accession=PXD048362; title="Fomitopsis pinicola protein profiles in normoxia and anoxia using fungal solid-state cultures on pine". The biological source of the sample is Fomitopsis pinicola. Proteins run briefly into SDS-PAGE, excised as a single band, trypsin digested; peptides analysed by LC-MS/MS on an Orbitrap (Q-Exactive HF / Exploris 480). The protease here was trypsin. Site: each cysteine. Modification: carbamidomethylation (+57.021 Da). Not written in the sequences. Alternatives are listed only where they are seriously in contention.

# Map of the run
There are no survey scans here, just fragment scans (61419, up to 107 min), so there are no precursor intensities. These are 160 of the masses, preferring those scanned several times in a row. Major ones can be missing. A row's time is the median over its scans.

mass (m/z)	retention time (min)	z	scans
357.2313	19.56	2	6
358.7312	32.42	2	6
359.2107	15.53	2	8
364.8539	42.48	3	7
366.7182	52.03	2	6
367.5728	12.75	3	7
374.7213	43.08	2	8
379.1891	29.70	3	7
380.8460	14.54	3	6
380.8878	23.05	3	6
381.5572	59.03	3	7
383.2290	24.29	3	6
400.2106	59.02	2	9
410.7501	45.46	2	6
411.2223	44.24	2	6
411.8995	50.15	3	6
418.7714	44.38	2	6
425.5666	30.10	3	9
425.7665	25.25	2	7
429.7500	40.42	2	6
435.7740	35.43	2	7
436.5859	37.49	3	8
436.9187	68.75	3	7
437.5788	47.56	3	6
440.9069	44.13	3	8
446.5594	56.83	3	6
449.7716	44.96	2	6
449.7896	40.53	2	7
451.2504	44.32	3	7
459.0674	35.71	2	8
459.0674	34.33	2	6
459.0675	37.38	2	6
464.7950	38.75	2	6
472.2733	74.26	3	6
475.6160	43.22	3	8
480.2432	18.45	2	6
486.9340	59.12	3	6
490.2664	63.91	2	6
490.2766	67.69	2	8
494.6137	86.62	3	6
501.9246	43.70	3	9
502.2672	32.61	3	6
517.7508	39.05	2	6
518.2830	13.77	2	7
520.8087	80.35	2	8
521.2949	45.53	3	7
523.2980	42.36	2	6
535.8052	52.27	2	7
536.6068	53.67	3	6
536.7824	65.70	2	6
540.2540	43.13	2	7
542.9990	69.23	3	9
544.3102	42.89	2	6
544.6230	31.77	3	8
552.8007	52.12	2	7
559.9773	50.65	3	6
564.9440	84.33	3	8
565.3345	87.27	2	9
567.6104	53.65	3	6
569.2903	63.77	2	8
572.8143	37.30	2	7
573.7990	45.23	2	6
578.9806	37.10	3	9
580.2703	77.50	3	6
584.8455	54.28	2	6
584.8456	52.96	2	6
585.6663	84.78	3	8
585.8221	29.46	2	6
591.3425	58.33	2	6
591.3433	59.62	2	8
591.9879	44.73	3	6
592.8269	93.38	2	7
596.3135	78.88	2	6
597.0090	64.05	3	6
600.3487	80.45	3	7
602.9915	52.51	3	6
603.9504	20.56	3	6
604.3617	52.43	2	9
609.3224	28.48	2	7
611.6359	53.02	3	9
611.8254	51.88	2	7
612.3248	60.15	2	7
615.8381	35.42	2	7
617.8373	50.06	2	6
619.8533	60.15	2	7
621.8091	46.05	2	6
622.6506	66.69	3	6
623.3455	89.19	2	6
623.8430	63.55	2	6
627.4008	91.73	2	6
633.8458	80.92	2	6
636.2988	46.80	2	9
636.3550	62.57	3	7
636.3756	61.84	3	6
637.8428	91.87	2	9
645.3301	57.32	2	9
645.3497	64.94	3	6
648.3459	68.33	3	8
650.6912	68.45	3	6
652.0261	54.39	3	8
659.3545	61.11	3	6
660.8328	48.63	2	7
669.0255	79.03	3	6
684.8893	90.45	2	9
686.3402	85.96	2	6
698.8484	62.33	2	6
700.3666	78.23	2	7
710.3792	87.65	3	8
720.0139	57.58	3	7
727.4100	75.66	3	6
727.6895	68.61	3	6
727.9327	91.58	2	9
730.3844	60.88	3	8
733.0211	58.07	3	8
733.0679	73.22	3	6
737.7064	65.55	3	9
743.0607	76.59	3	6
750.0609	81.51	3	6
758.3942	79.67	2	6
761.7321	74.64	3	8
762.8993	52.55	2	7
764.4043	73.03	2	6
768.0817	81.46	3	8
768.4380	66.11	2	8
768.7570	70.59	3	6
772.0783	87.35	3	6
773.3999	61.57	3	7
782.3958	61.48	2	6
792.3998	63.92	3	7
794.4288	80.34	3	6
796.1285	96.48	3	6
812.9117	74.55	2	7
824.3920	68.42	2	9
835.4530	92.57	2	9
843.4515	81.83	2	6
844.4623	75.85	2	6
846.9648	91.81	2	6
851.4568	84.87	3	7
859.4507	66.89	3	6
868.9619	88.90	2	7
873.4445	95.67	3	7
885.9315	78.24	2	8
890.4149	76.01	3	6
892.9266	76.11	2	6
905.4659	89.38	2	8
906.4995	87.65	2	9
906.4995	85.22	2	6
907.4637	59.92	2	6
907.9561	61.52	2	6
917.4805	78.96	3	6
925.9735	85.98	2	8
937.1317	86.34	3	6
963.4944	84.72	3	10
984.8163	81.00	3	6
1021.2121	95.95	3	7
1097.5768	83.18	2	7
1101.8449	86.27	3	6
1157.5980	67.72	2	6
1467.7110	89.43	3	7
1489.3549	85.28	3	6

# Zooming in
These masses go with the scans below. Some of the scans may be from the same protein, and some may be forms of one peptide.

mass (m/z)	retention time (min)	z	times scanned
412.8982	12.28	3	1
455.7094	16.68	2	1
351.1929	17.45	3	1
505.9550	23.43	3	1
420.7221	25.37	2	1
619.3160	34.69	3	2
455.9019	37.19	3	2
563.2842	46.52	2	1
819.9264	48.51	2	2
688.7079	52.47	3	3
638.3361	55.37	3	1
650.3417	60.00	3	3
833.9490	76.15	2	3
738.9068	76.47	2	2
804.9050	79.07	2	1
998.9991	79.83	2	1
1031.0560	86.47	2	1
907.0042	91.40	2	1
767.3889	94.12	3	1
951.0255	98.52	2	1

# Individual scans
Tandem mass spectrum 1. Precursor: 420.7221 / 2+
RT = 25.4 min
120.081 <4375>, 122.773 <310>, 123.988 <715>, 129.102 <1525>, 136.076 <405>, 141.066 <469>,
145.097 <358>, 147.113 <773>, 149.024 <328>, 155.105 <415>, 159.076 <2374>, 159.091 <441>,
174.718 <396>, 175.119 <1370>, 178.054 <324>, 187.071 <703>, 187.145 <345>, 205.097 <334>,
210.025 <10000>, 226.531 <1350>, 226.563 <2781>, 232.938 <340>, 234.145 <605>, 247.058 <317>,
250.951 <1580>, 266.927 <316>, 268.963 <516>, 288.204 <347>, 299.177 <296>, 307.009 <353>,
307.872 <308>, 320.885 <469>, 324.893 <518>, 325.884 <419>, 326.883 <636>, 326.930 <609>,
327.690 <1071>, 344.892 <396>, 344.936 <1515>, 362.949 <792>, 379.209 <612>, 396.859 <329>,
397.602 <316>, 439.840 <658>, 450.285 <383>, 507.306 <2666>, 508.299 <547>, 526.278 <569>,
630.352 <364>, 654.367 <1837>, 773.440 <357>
First choice: DAFGFRK
Est. probability: 50%
Could also be: other [50%]
From: ER membrane protein complex subunit 1 (FOMPIDRAFT_1163474, S8E5L5, Fomitopsis schrenkii), if the peptide is right
Assignments:
147.11 → y1
450.29 → y3
507.31 → y4
654.37 → y5
327.69 → y5²⁺
187.07 → b2
129.10 → y1-H2O
159.08 → a2
120.08 → Imm-F

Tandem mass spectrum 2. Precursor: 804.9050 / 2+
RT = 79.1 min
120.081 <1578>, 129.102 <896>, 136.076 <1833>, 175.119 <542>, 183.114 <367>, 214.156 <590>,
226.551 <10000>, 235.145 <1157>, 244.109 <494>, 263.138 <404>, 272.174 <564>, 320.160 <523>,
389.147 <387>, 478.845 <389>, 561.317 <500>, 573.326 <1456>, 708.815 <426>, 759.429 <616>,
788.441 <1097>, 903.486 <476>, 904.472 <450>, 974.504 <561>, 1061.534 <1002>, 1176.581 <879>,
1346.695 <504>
First choice: VYGLDSADGAVLWSR
Est. probability: 99%
From: ER membrane protein complex subunit 1 (FOMPIDRAFT_1163474, S8E5L5, Fomitopsis schrenkii)
Assignments:
175.12 → y1
561.32 → y4
788.44 → y7
903.49 → y8
974.50 → y9
1061.53 → y10
1176.58 → y11
1346.70 → y13
263.14 → b2
320.16 → b3
235.15 → a2
136.08 → Imm-Y

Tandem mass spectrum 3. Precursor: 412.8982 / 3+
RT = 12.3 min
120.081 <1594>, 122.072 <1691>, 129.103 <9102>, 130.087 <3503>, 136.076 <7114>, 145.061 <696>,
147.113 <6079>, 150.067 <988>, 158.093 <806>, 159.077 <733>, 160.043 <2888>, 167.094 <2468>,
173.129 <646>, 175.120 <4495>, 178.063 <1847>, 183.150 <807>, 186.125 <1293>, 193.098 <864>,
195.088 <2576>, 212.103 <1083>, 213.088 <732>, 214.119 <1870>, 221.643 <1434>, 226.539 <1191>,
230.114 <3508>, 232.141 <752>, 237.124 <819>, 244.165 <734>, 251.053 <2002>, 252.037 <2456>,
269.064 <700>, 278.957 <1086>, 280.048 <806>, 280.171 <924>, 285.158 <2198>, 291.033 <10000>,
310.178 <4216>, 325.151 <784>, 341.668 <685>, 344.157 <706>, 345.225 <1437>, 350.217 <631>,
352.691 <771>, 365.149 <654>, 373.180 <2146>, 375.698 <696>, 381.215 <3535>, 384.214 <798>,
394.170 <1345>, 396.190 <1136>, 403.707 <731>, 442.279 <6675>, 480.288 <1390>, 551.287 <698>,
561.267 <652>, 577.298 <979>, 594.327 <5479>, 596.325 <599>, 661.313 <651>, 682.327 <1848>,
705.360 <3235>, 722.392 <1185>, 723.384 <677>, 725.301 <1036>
First choice: GKSHASNIPLGR
Est. probability: 99%
From: 2,4-dienoyl-CoA reductase [(3E)-enoyl-CoA-producing] (FOMPIDRAFT_161638, S8DT14, Fomitopsis schrenkii)
Assignments:
175.12 → y1
232.14 → y2
345.23 → y3
442.28 → y4
221.64 → y4²⁺
186.13 → b2
682.33 → b7
341.67 → b7²⁺
158.09 → y1-NH3

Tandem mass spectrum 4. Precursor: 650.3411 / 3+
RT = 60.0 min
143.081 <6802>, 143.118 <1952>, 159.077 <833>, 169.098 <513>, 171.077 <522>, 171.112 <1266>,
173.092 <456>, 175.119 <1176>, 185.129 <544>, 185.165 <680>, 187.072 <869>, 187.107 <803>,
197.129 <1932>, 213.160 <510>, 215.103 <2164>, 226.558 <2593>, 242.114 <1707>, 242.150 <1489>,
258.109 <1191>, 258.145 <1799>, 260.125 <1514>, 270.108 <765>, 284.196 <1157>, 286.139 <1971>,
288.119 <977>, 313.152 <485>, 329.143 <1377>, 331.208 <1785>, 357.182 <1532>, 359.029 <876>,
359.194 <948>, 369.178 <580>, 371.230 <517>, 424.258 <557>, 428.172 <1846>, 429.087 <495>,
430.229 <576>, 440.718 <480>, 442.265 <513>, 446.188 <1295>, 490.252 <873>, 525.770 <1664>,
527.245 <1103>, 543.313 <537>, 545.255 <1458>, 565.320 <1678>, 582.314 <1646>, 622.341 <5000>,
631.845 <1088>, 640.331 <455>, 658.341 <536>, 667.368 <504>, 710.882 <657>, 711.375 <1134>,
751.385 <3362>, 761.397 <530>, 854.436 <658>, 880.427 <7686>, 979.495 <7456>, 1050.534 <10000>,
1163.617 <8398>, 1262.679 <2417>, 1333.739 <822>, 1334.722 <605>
First choice: AAVDATSAVLAVEEGPHGVR
Est. probability: 99%
From: 2,4-dienoyl-CoA reductase [(3E)-enoyl-CoA-producing] (FOMPIDRAFT_161638, S8DT14, Fomitopsis schrenkii)
Assignments:
175.12 → y1
331.21 → y3
565.32 → y5
622.34 → y6
751.39 → y7
880.43 → y8
440.72 → y8²⁺
979.50 → y9
490.25 → y9²⁺
1050.53 → y10
525.77 → y10²⁺
1163.62 → y11
582.31 → y11²⁺
1262.68 → y12
631.85 → y12²⁺
667.37 → y13²⁺
710.88 → y14²⁺
761.40 → y15²⁺
854.44 → y17²⁺
143.08 → b2
242.15 → b3
143.12 → int. AV-CO
159.08 → int. SA
171.11 → int. AV
173.09 → int. AT
185.13 → int. LA
185.17 → int. VL-CO
187.07 → int. DA
187.11 → int. VD-CO
213.16 → int. VL
215.10 → int. VD
242.11 → int. ATS-H2O
258.15 → int. SAV
260.13 → int. ATS
270.11 → int. DAT-H2O
284.20 → int. AVL
286.14 → int. AVD
288.12 → int. DAT
359.19 → int. TSAV
371.23 → int. SAVL

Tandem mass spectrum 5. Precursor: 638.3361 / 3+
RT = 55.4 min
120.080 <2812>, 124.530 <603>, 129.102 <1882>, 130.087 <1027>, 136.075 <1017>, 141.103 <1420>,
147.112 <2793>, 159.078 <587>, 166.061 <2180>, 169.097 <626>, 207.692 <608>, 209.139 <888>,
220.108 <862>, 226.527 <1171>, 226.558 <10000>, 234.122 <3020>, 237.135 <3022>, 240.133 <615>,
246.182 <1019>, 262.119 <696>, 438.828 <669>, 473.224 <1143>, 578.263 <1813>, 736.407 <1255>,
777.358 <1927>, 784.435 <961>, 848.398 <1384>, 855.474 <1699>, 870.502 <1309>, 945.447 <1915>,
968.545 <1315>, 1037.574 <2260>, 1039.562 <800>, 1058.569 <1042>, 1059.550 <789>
First choice: GTILYHVALPAAQGCDVK
Est. probability: 99%
From: ER membrane protein complex subunit 1 (FOMPIDRAFT_1163474, S8E5L5, Fomitopsis schrenkii)
Assignments:
147.11 → y1
246.18 → y2
578.26 → y5
777.36 → y7
848.40 → y8
945.45 → y9
473.22 → y9²⁺
159.08 → b2
784.44 → b7
855.47 → b8
968.55 → b9
129.10 → y1-H2O
130.09 → y1-NH3
240.13 → int. PAA
136.08 → Imm-Y

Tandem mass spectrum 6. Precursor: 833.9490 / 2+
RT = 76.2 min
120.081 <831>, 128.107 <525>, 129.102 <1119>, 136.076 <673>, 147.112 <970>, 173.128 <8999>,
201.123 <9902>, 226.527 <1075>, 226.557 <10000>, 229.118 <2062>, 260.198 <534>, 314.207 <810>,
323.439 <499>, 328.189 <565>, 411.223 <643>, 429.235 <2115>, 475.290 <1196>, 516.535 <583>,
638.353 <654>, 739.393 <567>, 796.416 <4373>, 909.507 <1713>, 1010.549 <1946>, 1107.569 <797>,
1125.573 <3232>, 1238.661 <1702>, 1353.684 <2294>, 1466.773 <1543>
First choice: TVIDIDTLGTYNTIK
Est. probability: 99%
From: 2,4-dienoyl-CoA reductase [(3E)-enoyl-CoA-producing] (FOMPIDRAFT_161638, S8DT14, Fomitopsis schrenkii)
Assignments:
147.11 → y1
260.20 → y2
475.29 → y4
638.35 → y5
739.39 → y6
796.42 → y7
909.51 → y8
1010.55 → y9
1125.57 → y10
1238.66 → y11
1353.68 → y12
1466.77 → y13
201.12 → b2
314.21 → b3
429.24 → b4
129.10 → y1-H2O
1107.57 → y10-H2O
411.22 → b4-H2O
173.13 → a2
229.12 → int. ID
328.19 → int. VID
136.08 → Imm-Y

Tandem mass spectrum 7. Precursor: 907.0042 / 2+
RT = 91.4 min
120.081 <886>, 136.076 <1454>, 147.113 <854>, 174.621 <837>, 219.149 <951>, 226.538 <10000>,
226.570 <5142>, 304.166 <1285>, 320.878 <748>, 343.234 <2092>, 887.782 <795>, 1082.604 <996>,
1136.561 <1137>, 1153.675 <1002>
First choice: VFGLGWAAEVGGQVVPVK
Est. probability: 90%
From: ER membrane protein complex subunit 1 (FOMPIDRAFT_1163474, S8E5L5, Fomitopsis schrenkii)
Assignments:
147.11 → y1
343.23 → y3
1153.68 → y12
304.17 → b3
219.15 → a2
120.08 → Imm-F

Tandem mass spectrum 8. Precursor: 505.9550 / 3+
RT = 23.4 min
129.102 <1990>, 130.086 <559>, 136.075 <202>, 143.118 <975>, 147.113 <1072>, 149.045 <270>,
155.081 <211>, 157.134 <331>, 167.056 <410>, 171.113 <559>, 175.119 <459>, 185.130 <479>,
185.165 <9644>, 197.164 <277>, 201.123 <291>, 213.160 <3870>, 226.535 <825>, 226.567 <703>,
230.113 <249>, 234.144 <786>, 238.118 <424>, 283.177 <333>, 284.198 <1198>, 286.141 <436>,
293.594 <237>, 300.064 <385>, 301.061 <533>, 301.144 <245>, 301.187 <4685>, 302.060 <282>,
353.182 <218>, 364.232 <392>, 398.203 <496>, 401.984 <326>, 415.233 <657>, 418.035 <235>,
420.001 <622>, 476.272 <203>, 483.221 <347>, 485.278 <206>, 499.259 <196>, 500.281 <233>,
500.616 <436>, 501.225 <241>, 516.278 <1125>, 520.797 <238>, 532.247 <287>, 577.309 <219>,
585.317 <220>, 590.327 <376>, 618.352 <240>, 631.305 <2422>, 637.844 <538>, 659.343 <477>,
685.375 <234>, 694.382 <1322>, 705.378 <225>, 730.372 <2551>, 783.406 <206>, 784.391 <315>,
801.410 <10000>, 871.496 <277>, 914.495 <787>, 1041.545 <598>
First choice: KLDRLNASAAELSK
Est. probability: 90%
From: 2,4-dienoyl-CoA reductase [(3E)-enoyl-CoA-producing] (FOMPIDRAFT_161638, S8DT14, Fomitopsis schrenkii)
Assignments:
147.11 → y1
234.14 → y2
476.27 → y4
618.35 → y6
705.38 → y7
637.84 → y12²⁺
694.38 → y13²⁺
485.28 → b9²⁺
520.80 → b10²⁺
585.32 → b11²⁺
685.38 → b13²⁺
129.10 → y1-H2O
130.09 → y1-NH3
500.28 → prec-NH3³⁺

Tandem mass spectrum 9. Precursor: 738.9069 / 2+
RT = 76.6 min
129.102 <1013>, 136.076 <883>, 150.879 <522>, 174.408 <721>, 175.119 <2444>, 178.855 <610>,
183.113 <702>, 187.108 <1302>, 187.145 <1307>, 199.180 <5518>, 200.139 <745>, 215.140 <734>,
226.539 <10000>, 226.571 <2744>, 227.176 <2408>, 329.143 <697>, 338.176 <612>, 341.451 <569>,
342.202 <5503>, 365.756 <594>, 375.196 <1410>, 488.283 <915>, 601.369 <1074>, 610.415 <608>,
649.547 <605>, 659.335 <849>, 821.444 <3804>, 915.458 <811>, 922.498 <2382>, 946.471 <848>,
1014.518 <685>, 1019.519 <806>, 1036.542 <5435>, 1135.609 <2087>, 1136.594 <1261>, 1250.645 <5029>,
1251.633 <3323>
First choice: LLDVNTGYLLAER
Est. probability: 99%
From: ER membrane protein complex subunit 1 (FOMPIDRAFT_1163474, S8E5L5, Fomitopsis schrenkii)
Assignments:
175.12 → y1
375.20 → y3
488.28 → y4
601.37 → y5
821.44 → y7
922.50 → y8
1036.54 → y9
1135.61 → y10
1250.65 → y11
227.18 → b2
342.20 → b3
1019.52 → y9-NH3
199.18 → a2
329.14 → int. DVN
136.08 → Imm-Y

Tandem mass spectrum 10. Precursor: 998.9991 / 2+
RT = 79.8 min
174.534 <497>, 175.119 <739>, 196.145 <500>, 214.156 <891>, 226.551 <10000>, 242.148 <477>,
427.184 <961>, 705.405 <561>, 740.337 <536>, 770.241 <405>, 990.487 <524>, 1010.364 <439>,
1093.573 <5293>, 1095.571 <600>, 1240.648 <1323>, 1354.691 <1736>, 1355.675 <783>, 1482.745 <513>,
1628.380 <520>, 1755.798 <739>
First choice: QLSDAQNFPQYAVNFVR
Est. probability: 90%
From: ER membrane protein complex subunit 1 (FOMPIDRAFT_1163474, S8E5L5, Fomitopsis schrenkii)
Assignments:
175.12 → y1
705.41 → y6
1093.57 → y9
1240.65 → y10
1354.69 → y11
1482.75 → y12
242.15 → b2
427.18 → b4-NH3
214.16 → a2
990.49 → prec-NH3²⁺

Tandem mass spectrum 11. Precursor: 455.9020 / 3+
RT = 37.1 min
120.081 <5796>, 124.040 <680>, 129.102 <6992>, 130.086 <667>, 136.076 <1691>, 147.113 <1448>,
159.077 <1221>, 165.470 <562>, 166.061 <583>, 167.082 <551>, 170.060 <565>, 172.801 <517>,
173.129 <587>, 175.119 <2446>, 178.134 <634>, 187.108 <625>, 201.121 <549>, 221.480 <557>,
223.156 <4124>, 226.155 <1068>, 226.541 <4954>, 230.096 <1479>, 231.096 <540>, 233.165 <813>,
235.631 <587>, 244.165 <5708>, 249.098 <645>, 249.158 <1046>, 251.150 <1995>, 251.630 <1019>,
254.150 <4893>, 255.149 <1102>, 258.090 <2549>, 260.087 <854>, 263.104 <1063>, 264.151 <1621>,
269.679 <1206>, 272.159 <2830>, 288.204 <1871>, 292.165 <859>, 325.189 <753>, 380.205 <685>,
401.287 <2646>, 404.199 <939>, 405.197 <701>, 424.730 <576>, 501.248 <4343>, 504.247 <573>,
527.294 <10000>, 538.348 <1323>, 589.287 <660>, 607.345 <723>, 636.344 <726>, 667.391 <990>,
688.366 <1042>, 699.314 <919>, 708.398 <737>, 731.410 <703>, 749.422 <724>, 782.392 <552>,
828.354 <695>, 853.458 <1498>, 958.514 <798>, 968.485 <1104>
First choice: HIFDADEHIIR
Est. probability: 99%
From: ER membrane protein complex subunit 1 (FOMPIDRAFT_1163474, S8E5L5, Fomitopsis schrenkii)
Assignments:
175.12 → y1
288.20 → y2
401.29 → y3
538.35 → y4
269.68 → y4²⁺
667.39 → y5
853.46 → y7
968.49 → y8
251.15 → b2
699.31 → b6
828.35 → b7
325.19 → y5-H2O²⁺
380.21 → b3-H2O
223.16 → a2
120.08 → Imm-F

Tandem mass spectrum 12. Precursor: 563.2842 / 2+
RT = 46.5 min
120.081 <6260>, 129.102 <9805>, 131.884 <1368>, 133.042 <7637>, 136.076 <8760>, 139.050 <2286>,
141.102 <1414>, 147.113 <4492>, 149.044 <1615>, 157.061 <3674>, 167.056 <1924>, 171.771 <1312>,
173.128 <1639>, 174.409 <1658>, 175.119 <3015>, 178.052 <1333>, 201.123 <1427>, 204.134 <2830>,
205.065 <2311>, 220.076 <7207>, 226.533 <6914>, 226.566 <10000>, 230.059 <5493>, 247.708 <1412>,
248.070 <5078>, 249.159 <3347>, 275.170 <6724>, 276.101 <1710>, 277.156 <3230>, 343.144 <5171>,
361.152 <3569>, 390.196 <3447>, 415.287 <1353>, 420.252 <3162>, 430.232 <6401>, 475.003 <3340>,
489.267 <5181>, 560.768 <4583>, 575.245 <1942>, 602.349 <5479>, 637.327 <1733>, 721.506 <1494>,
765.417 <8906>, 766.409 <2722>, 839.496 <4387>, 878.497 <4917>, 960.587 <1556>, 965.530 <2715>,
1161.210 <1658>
First choice: CSLYLVDGAK
Est. probability: 99%
From: ER membrane protein complex subunit 1 (FOMPIDRAFT_1163474, S8E5L5, Fomitopsis schrenkii)
Assignments:
147.11 → y1
275.17 → y3
390.20 → y4
489.27 → y5
602.35 → y6
765.42 → y7
878.50 → y8
965.53 → y9
248.07 → b2
361.15 → b3
129.10 → y1-H2O
201.12 → y2-NH3
230.06 → b2-H2O
343.14 → b3-H2O
133.04 → a1
220.08 → a2
249.16 → int. LY-CO
277.16 → int. LY
136.08 → Imm-Y

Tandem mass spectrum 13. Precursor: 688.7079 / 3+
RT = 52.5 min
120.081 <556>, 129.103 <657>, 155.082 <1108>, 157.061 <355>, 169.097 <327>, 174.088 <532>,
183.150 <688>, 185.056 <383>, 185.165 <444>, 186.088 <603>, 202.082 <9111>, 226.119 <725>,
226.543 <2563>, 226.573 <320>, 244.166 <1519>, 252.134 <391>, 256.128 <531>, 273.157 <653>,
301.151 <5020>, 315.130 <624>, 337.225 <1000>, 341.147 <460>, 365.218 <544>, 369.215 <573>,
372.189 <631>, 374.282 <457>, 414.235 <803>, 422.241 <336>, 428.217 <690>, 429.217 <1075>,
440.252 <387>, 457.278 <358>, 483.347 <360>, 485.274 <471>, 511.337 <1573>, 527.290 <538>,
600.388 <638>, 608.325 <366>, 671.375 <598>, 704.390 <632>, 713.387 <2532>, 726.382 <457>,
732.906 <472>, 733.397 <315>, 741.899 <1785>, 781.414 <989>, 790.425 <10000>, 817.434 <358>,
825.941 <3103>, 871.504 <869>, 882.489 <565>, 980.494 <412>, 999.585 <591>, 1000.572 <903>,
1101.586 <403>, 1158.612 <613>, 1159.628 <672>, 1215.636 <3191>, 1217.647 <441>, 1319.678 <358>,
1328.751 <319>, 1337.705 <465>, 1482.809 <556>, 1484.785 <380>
First choice: SNVIAPGPIGGTEGVDRLSPK
Est. probability: 99%
From: 2,4-dienoyl-CoA reductase [(3E)-enoyl-CoA-producing] (FOMPIDRAFT_161638, S8DT14, Fomitopsis schrenkii)
Assignments:
244.17 → y2
600.39 → y5
871.50 → y8
1101.59 → y10
1158.61 → y11
1215.64 → y12
608.33 → y12²⁺
713.39 → y14²⁺
1482.81 → y15
741.90 → y15²⁺
790.43 → y16²⁺
825.94 → y17²⁺
882.49 → y18²⁺
202.08 → b2
301.15 → b3
414.24 → b4
485.27 → b5
129.10 → y1-H2O
704.39 → y14-H2O²⁺
781.41 → y16-H2O²⁺
817.43 → y17-NH3²⁺
185.06 → b2-NH3
174.09 → a2
273.16 → a3
457.28 → a5
155.08 → int. PG
169.10 → int. AP
226.12 → int. APG
252.13 → int. PGP
365.22 → int. PGPI
422.24 → int. PGPIG

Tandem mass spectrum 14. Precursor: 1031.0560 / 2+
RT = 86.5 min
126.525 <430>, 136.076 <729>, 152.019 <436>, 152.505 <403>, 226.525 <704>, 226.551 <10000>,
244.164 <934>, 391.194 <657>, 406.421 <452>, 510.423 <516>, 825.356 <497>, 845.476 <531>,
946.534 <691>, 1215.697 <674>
First choice: YLNPNLMAVVTGSSTAVVPK
Est. probability: 90%
From: ER membrane protein complex subunit 1 (FOMPIDRAFT_1163474, S8E5L5, Fomitopsis schrenkii)
Assignments:
244.16 → y2
845.48 → y9
946.53 → y10
1215.70 → y13
391.19 → b3
136.08 → Imm-Y

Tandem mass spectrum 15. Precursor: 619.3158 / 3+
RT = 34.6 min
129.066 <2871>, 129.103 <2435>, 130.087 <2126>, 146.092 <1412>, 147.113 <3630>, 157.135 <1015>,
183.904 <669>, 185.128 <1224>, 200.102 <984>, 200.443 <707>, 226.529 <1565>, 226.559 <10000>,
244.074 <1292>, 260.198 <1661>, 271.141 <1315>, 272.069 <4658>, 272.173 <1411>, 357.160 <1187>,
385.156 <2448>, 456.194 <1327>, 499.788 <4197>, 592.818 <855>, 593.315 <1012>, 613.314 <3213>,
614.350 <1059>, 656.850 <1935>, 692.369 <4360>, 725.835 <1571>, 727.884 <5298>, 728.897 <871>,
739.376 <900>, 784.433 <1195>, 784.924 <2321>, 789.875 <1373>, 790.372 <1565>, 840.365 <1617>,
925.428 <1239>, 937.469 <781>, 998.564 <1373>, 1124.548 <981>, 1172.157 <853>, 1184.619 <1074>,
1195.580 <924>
First choice: QCLAAQADVREPEQLK
Est. probability: 99%
From: 2,4-dienoyl-CoA reductase [(3E)-enoyl-CoA-producing] (FOMPIDRAFT_161638, S8DT14, Fomitopsis schrenkii)
Assignments:
147.11 → y1
260.20 → y2
614.35 → y5
998.56 → y8
499.79 → y8²⁺
1184.62 → y10
592.82 → y10²⁺
656.85 → y11²⁺
692.37 → y12²⁺
727.88 → y13²⁺
784.43 → y14²⁺
129.10 → y1-H2O
130.09 → y1-NH3
272.07 → b2-NH3
385.16 → b3-NH3
456.19 → b4-NH3
840.37 → b8-H2O
725.84 → b13-H2O²⁺
789.88 → b14-H2O²⁺
790.37 → b14-NH3²⁺
613.31 → prec-H2O³⁺
157.14 → int. LA-CO
185.13 → int. LA
200.10 → int. AQ
271.14 → int. AAQ
593.32 → y10²⁺ isotope

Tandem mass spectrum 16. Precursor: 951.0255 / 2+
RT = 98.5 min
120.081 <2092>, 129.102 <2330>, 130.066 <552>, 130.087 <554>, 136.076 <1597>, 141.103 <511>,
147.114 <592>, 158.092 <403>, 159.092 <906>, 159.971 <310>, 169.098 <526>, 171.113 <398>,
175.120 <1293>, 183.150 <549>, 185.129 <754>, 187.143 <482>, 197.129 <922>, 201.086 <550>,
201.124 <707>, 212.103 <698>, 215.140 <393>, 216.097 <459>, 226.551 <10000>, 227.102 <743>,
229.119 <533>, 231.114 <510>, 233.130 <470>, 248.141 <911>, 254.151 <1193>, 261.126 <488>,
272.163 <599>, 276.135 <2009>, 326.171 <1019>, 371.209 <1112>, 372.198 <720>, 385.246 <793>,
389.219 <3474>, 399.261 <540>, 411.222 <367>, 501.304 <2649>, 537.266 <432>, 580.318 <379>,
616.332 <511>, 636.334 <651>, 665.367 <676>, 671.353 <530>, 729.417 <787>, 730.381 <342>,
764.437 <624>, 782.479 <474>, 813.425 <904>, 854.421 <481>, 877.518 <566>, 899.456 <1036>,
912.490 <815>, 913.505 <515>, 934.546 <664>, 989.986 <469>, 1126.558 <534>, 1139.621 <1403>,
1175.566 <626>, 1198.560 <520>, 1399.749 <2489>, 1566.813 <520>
First choice: QFLLPYPEALLDPASVK
Est. probability: 98%
From: 2,4-dienoyl-CoA reductase [(3E)-enoyl-CoA-producing] (FOMPIDRAFT_161638, S8DT14, Fomitopsis schrenkii)
Assignments:
147.11 → y1
501.30 → y5
616.33 → y6
729.42 → y7
1139.62 → y11
1399.75 → y13
276.14 → b2
389.22 → b3
129.10 → y1-H2O
130.09 → y1-NH3
371.21 → b3-H2O
372.20 → b3-NH3
248.14 → a2
326.17 → int. LDP
411.22 → int. PEAL
120.08 → Imm-F
136.08 → Imm-Y

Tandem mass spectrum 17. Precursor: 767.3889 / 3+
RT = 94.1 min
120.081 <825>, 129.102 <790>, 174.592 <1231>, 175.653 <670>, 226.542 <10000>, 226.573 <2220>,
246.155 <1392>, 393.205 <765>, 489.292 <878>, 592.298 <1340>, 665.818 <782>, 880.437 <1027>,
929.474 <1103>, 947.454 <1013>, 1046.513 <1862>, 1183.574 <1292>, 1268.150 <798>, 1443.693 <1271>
First choice: ASNGLVDTVLFHVDALTGEDAR
Est. probability: 90%
From: ER membrane protein complex subunit 1 (FOMPIDRAFT_1163474, S8E5L5, Fomitopsis schrenkii)
Assignments:
246.16 → y2
947.45 → y9
1046.51 → y10
1183.57 → y11
592.30 → y11²⁺
665.82 → y12²⁺
929.47 → y17²⁺
120.08 → Imm-F

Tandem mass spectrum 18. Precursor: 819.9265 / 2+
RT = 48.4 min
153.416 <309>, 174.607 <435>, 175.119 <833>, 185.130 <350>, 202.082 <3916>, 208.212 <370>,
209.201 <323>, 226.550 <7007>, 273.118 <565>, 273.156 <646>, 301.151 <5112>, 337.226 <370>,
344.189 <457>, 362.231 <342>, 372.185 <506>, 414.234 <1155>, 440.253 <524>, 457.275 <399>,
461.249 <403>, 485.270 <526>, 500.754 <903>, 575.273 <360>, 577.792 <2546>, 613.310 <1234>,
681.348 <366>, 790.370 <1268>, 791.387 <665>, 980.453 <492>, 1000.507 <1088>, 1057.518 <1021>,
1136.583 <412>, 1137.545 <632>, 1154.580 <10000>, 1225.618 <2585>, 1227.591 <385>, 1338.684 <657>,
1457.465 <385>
Compared with scan 13, the neutral mass is about 425.26 Da lighter. Shared peaks include scan 13's b2, b3, b4 and b5. Moved by the same mass, divided by the ion's charge: scan 13's y5 to 175.12 (y1 here), y12 to 790.37 (y8 here), y14²⁺ to 500.75 (y10²⁺ here), y16²⁺ to 577.79 (y12²⁺ here), y17²⁺ to 613.31 (y13²⁺ here).
First choice: SNVIAPGPIGGTEGVDR
Est. probability: 99%
From: 2,4-dienoyl-CoA reductase [(3E)-enoyl-CoA-producing] (FOMPIDRAFT_161638, S8DT14, Fomitopsis schrenkii)
Assignments:
175.12 → y1
575.27 → y5
790.37 → y8
1000.51 → y10
500.75 → y10²⁺
1057.52 → y11
1154.58 → y12
577.79 → y12²⁺
1225.62 → y13
613.31 → y13²⁺
1338.68 → y14
202.08 → b2
301.15 → b3
414.23 → b4
485.27 → b5
273.12 → y2-NH3
372.19 → y3-NH3
1136.58 → y12-H2O
1137.55 → y12-NH3
273.16 → a3
457.28 → a5

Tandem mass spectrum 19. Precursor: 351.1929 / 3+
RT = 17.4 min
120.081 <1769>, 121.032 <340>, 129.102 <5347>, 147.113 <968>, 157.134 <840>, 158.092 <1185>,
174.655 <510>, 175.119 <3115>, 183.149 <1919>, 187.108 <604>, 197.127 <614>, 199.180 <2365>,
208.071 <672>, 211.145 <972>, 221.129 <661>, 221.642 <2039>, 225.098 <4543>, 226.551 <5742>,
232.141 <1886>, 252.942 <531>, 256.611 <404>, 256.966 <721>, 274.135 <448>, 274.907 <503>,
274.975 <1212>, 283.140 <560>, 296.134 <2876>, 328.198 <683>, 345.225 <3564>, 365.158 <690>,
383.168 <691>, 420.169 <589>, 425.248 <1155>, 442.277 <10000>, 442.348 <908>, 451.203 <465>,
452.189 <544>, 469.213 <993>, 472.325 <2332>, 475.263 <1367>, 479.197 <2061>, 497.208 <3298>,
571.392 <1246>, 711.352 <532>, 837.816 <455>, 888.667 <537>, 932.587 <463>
Relative to scan 3, this peptide measures about 185.12 Da lighter. Shared peaks include scan 3's y1, y2, y3, y4 and y4²⁺. Moved by the same mass: scan 3's b7 to 497.21 (b5 here).
First choice: SHASNIPLGR
Est. probability: 99%
From: 2,4-dienoyl-CoA reductase [(3E)-enoyl-CoA-producing] (FOMPIDRAFT_161638, S8DT14, Fomitopsis schrenkii)
Assignments:
175.12 → y1
232.14 → y2
345.23 → y3
442.28 → y4
221.64 → y4²⁺
225.10 → b2
296.13 → b3
383.17 → b4
497.21 → b5
158.09 → y1-NH3
328.20 → y3-NH3
425.25 → y4-NH3
365.16 → b4-H2O
479.20 → b5-H2O
469.21 → a5
183.15 → int. IP-CO
211.15 → int. IP

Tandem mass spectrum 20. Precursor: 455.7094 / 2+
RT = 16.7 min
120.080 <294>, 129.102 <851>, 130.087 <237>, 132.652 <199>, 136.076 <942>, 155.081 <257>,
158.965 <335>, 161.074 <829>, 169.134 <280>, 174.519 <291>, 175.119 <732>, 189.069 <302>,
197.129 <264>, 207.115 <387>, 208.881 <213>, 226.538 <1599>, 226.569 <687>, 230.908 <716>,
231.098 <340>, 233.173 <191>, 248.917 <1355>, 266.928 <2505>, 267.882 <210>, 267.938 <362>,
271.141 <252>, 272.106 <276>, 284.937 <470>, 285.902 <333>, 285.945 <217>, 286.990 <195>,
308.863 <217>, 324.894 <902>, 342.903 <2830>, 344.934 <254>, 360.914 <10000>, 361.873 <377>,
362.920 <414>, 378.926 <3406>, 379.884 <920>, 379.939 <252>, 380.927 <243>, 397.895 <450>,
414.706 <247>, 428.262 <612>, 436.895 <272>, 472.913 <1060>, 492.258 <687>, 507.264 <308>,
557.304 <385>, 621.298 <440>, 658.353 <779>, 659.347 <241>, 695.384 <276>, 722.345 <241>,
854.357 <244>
First choice: GMTEAVM[Oxidation]R
Est. probability: 90%
From: 2,4-dienoyl-CoA reductase [(3E)-enoyl-CoA-producing] (FOMPIDRAFT_161638, S8DT14, Fomitopsis schrenkii)
Assignments:
175.12 → y1
492.26 → y4
621.30 → y5
722.35 → y6
189.07 → b2
428.26 → y4-CH4SO
557.30 → y5-CH4SO
658.35 → y6-CH4SO
272.11 → b3-H2O
161.07 → a2

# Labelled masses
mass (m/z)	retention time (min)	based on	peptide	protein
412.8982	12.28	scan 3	GKSHASNIPLGR	2,4-dienoyl-CoA reductase [(3E)-enoyl-CoA-producing] (S8DT14)
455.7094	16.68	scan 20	GMTEAVM[Oxidation]R	2,4-dienoyl-CoA reductase [(3E)-enoyl-CoA-producing] (S8DT14)
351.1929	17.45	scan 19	SHASNIPLGR	2,4-dienoyl-CoA reductase [(3E)-enoyl-CoA-producing] (S8DT14)
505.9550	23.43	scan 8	KLDRLNASAAELSK	2,4-dienoyl-CoA reductase [(3E)-enoyl-CoA-producing] (S8DT14)
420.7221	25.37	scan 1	DAFGFRK (only a guess)	ER membrane protein complex subunit 1 (S8E5L5), if the peptide is right
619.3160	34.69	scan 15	QCLAAQADVREPEQLK	2,4-dienoyl-CoA reductase [(3E)-enoyl-CoA-producing] (S8DT14)
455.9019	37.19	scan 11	HIFDADEHIIR	ER membrane protein complex subunit 1 (S8E5L5)
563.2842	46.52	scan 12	CSLYLVDGAK	ER membrane protein complex subunit 1 (S8E5L5)
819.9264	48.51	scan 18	SNVIAPGPIGGTEGVDR	2,4-dienoyl-CoA reductase [(3E)-enoyl-CoA-producing] (S8DT14)
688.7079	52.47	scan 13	SNVIAPGPIGGTEGVDRLSPK	2,4-dienoyl-CoA reductase [(3E)-enoyl-CoA-producing] (S8DT14)
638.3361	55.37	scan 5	GTILYHVALPAAQGCDVK	ER membrane protein complex subunit 1 (S8E5L5)
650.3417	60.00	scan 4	AAVDATSAVLAVEEGPHGVR	2,4-dienoyl-CoA reductase [(3E)-enoyl-CoA-producing] (S8DT14)
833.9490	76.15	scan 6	TVIDIDTLGTYNTIK	2,4-dienoyl-CoA reductase [(3E)-enoyl-CoA-producing] (S8DT14)
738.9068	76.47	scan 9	LLDVNTGYLLAER	ER membrane protein complex subunit 1 (S8E5L5)
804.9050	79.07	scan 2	VYGLDSADGAVLWSR	ER membrane protein complex subunit 1 (S8E5L5)
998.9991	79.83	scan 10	QLSDAQNFPQYAVNFVR	ER membrane protein complex subunit 1 (S8E5L5)
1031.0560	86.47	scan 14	YLNPNLMAVVTGSSTAVVPK	ER membrane protein complex subunit 1 (S8E5L5)
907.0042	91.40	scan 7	VFGLGWAAEVGGQVVPVK	ER membrane protein complex subunit 1 (S8E5L5)
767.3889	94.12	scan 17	ASNGLVDTVLFHVDALTGEDAR	ER membrane protein complex subunit 1 (S8E5L5)
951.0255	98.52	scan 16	QFLLPYPEALLDPASVK	2,4-dienoyl-CoA reductase [(3E)-enoyl-CoA-producing] (S8DT14)

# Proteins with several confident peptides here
- Scans 2, 5, 7, 9, 10, 11, 12, 14 and 17: 9 peptides of ER membrane protein complex subunit 1 (FOMPIDRAFT_1163474, S8E5L5, Fomitopsis schrenkii). These scans cover residues 80-90, 111-123, 465-481, 525-557, 580-601 and 736-783 of its 1005 residues. Scan 1 may belong here too.
- Scans 3, 4, 6, 8, 13, 15, 16, 18, 19 and 20: 10 peptides of 2,4-dienoyl-CoA reductase [(3E)-enoyl-CoA-producing] (FOMPIDRAFT_161638, S8DT14, Fomitopsis schrenkii). These scans cover residues 39-46, 57-70, 75-90, 128-142, 178-230 and 268-284 of its 291 residues.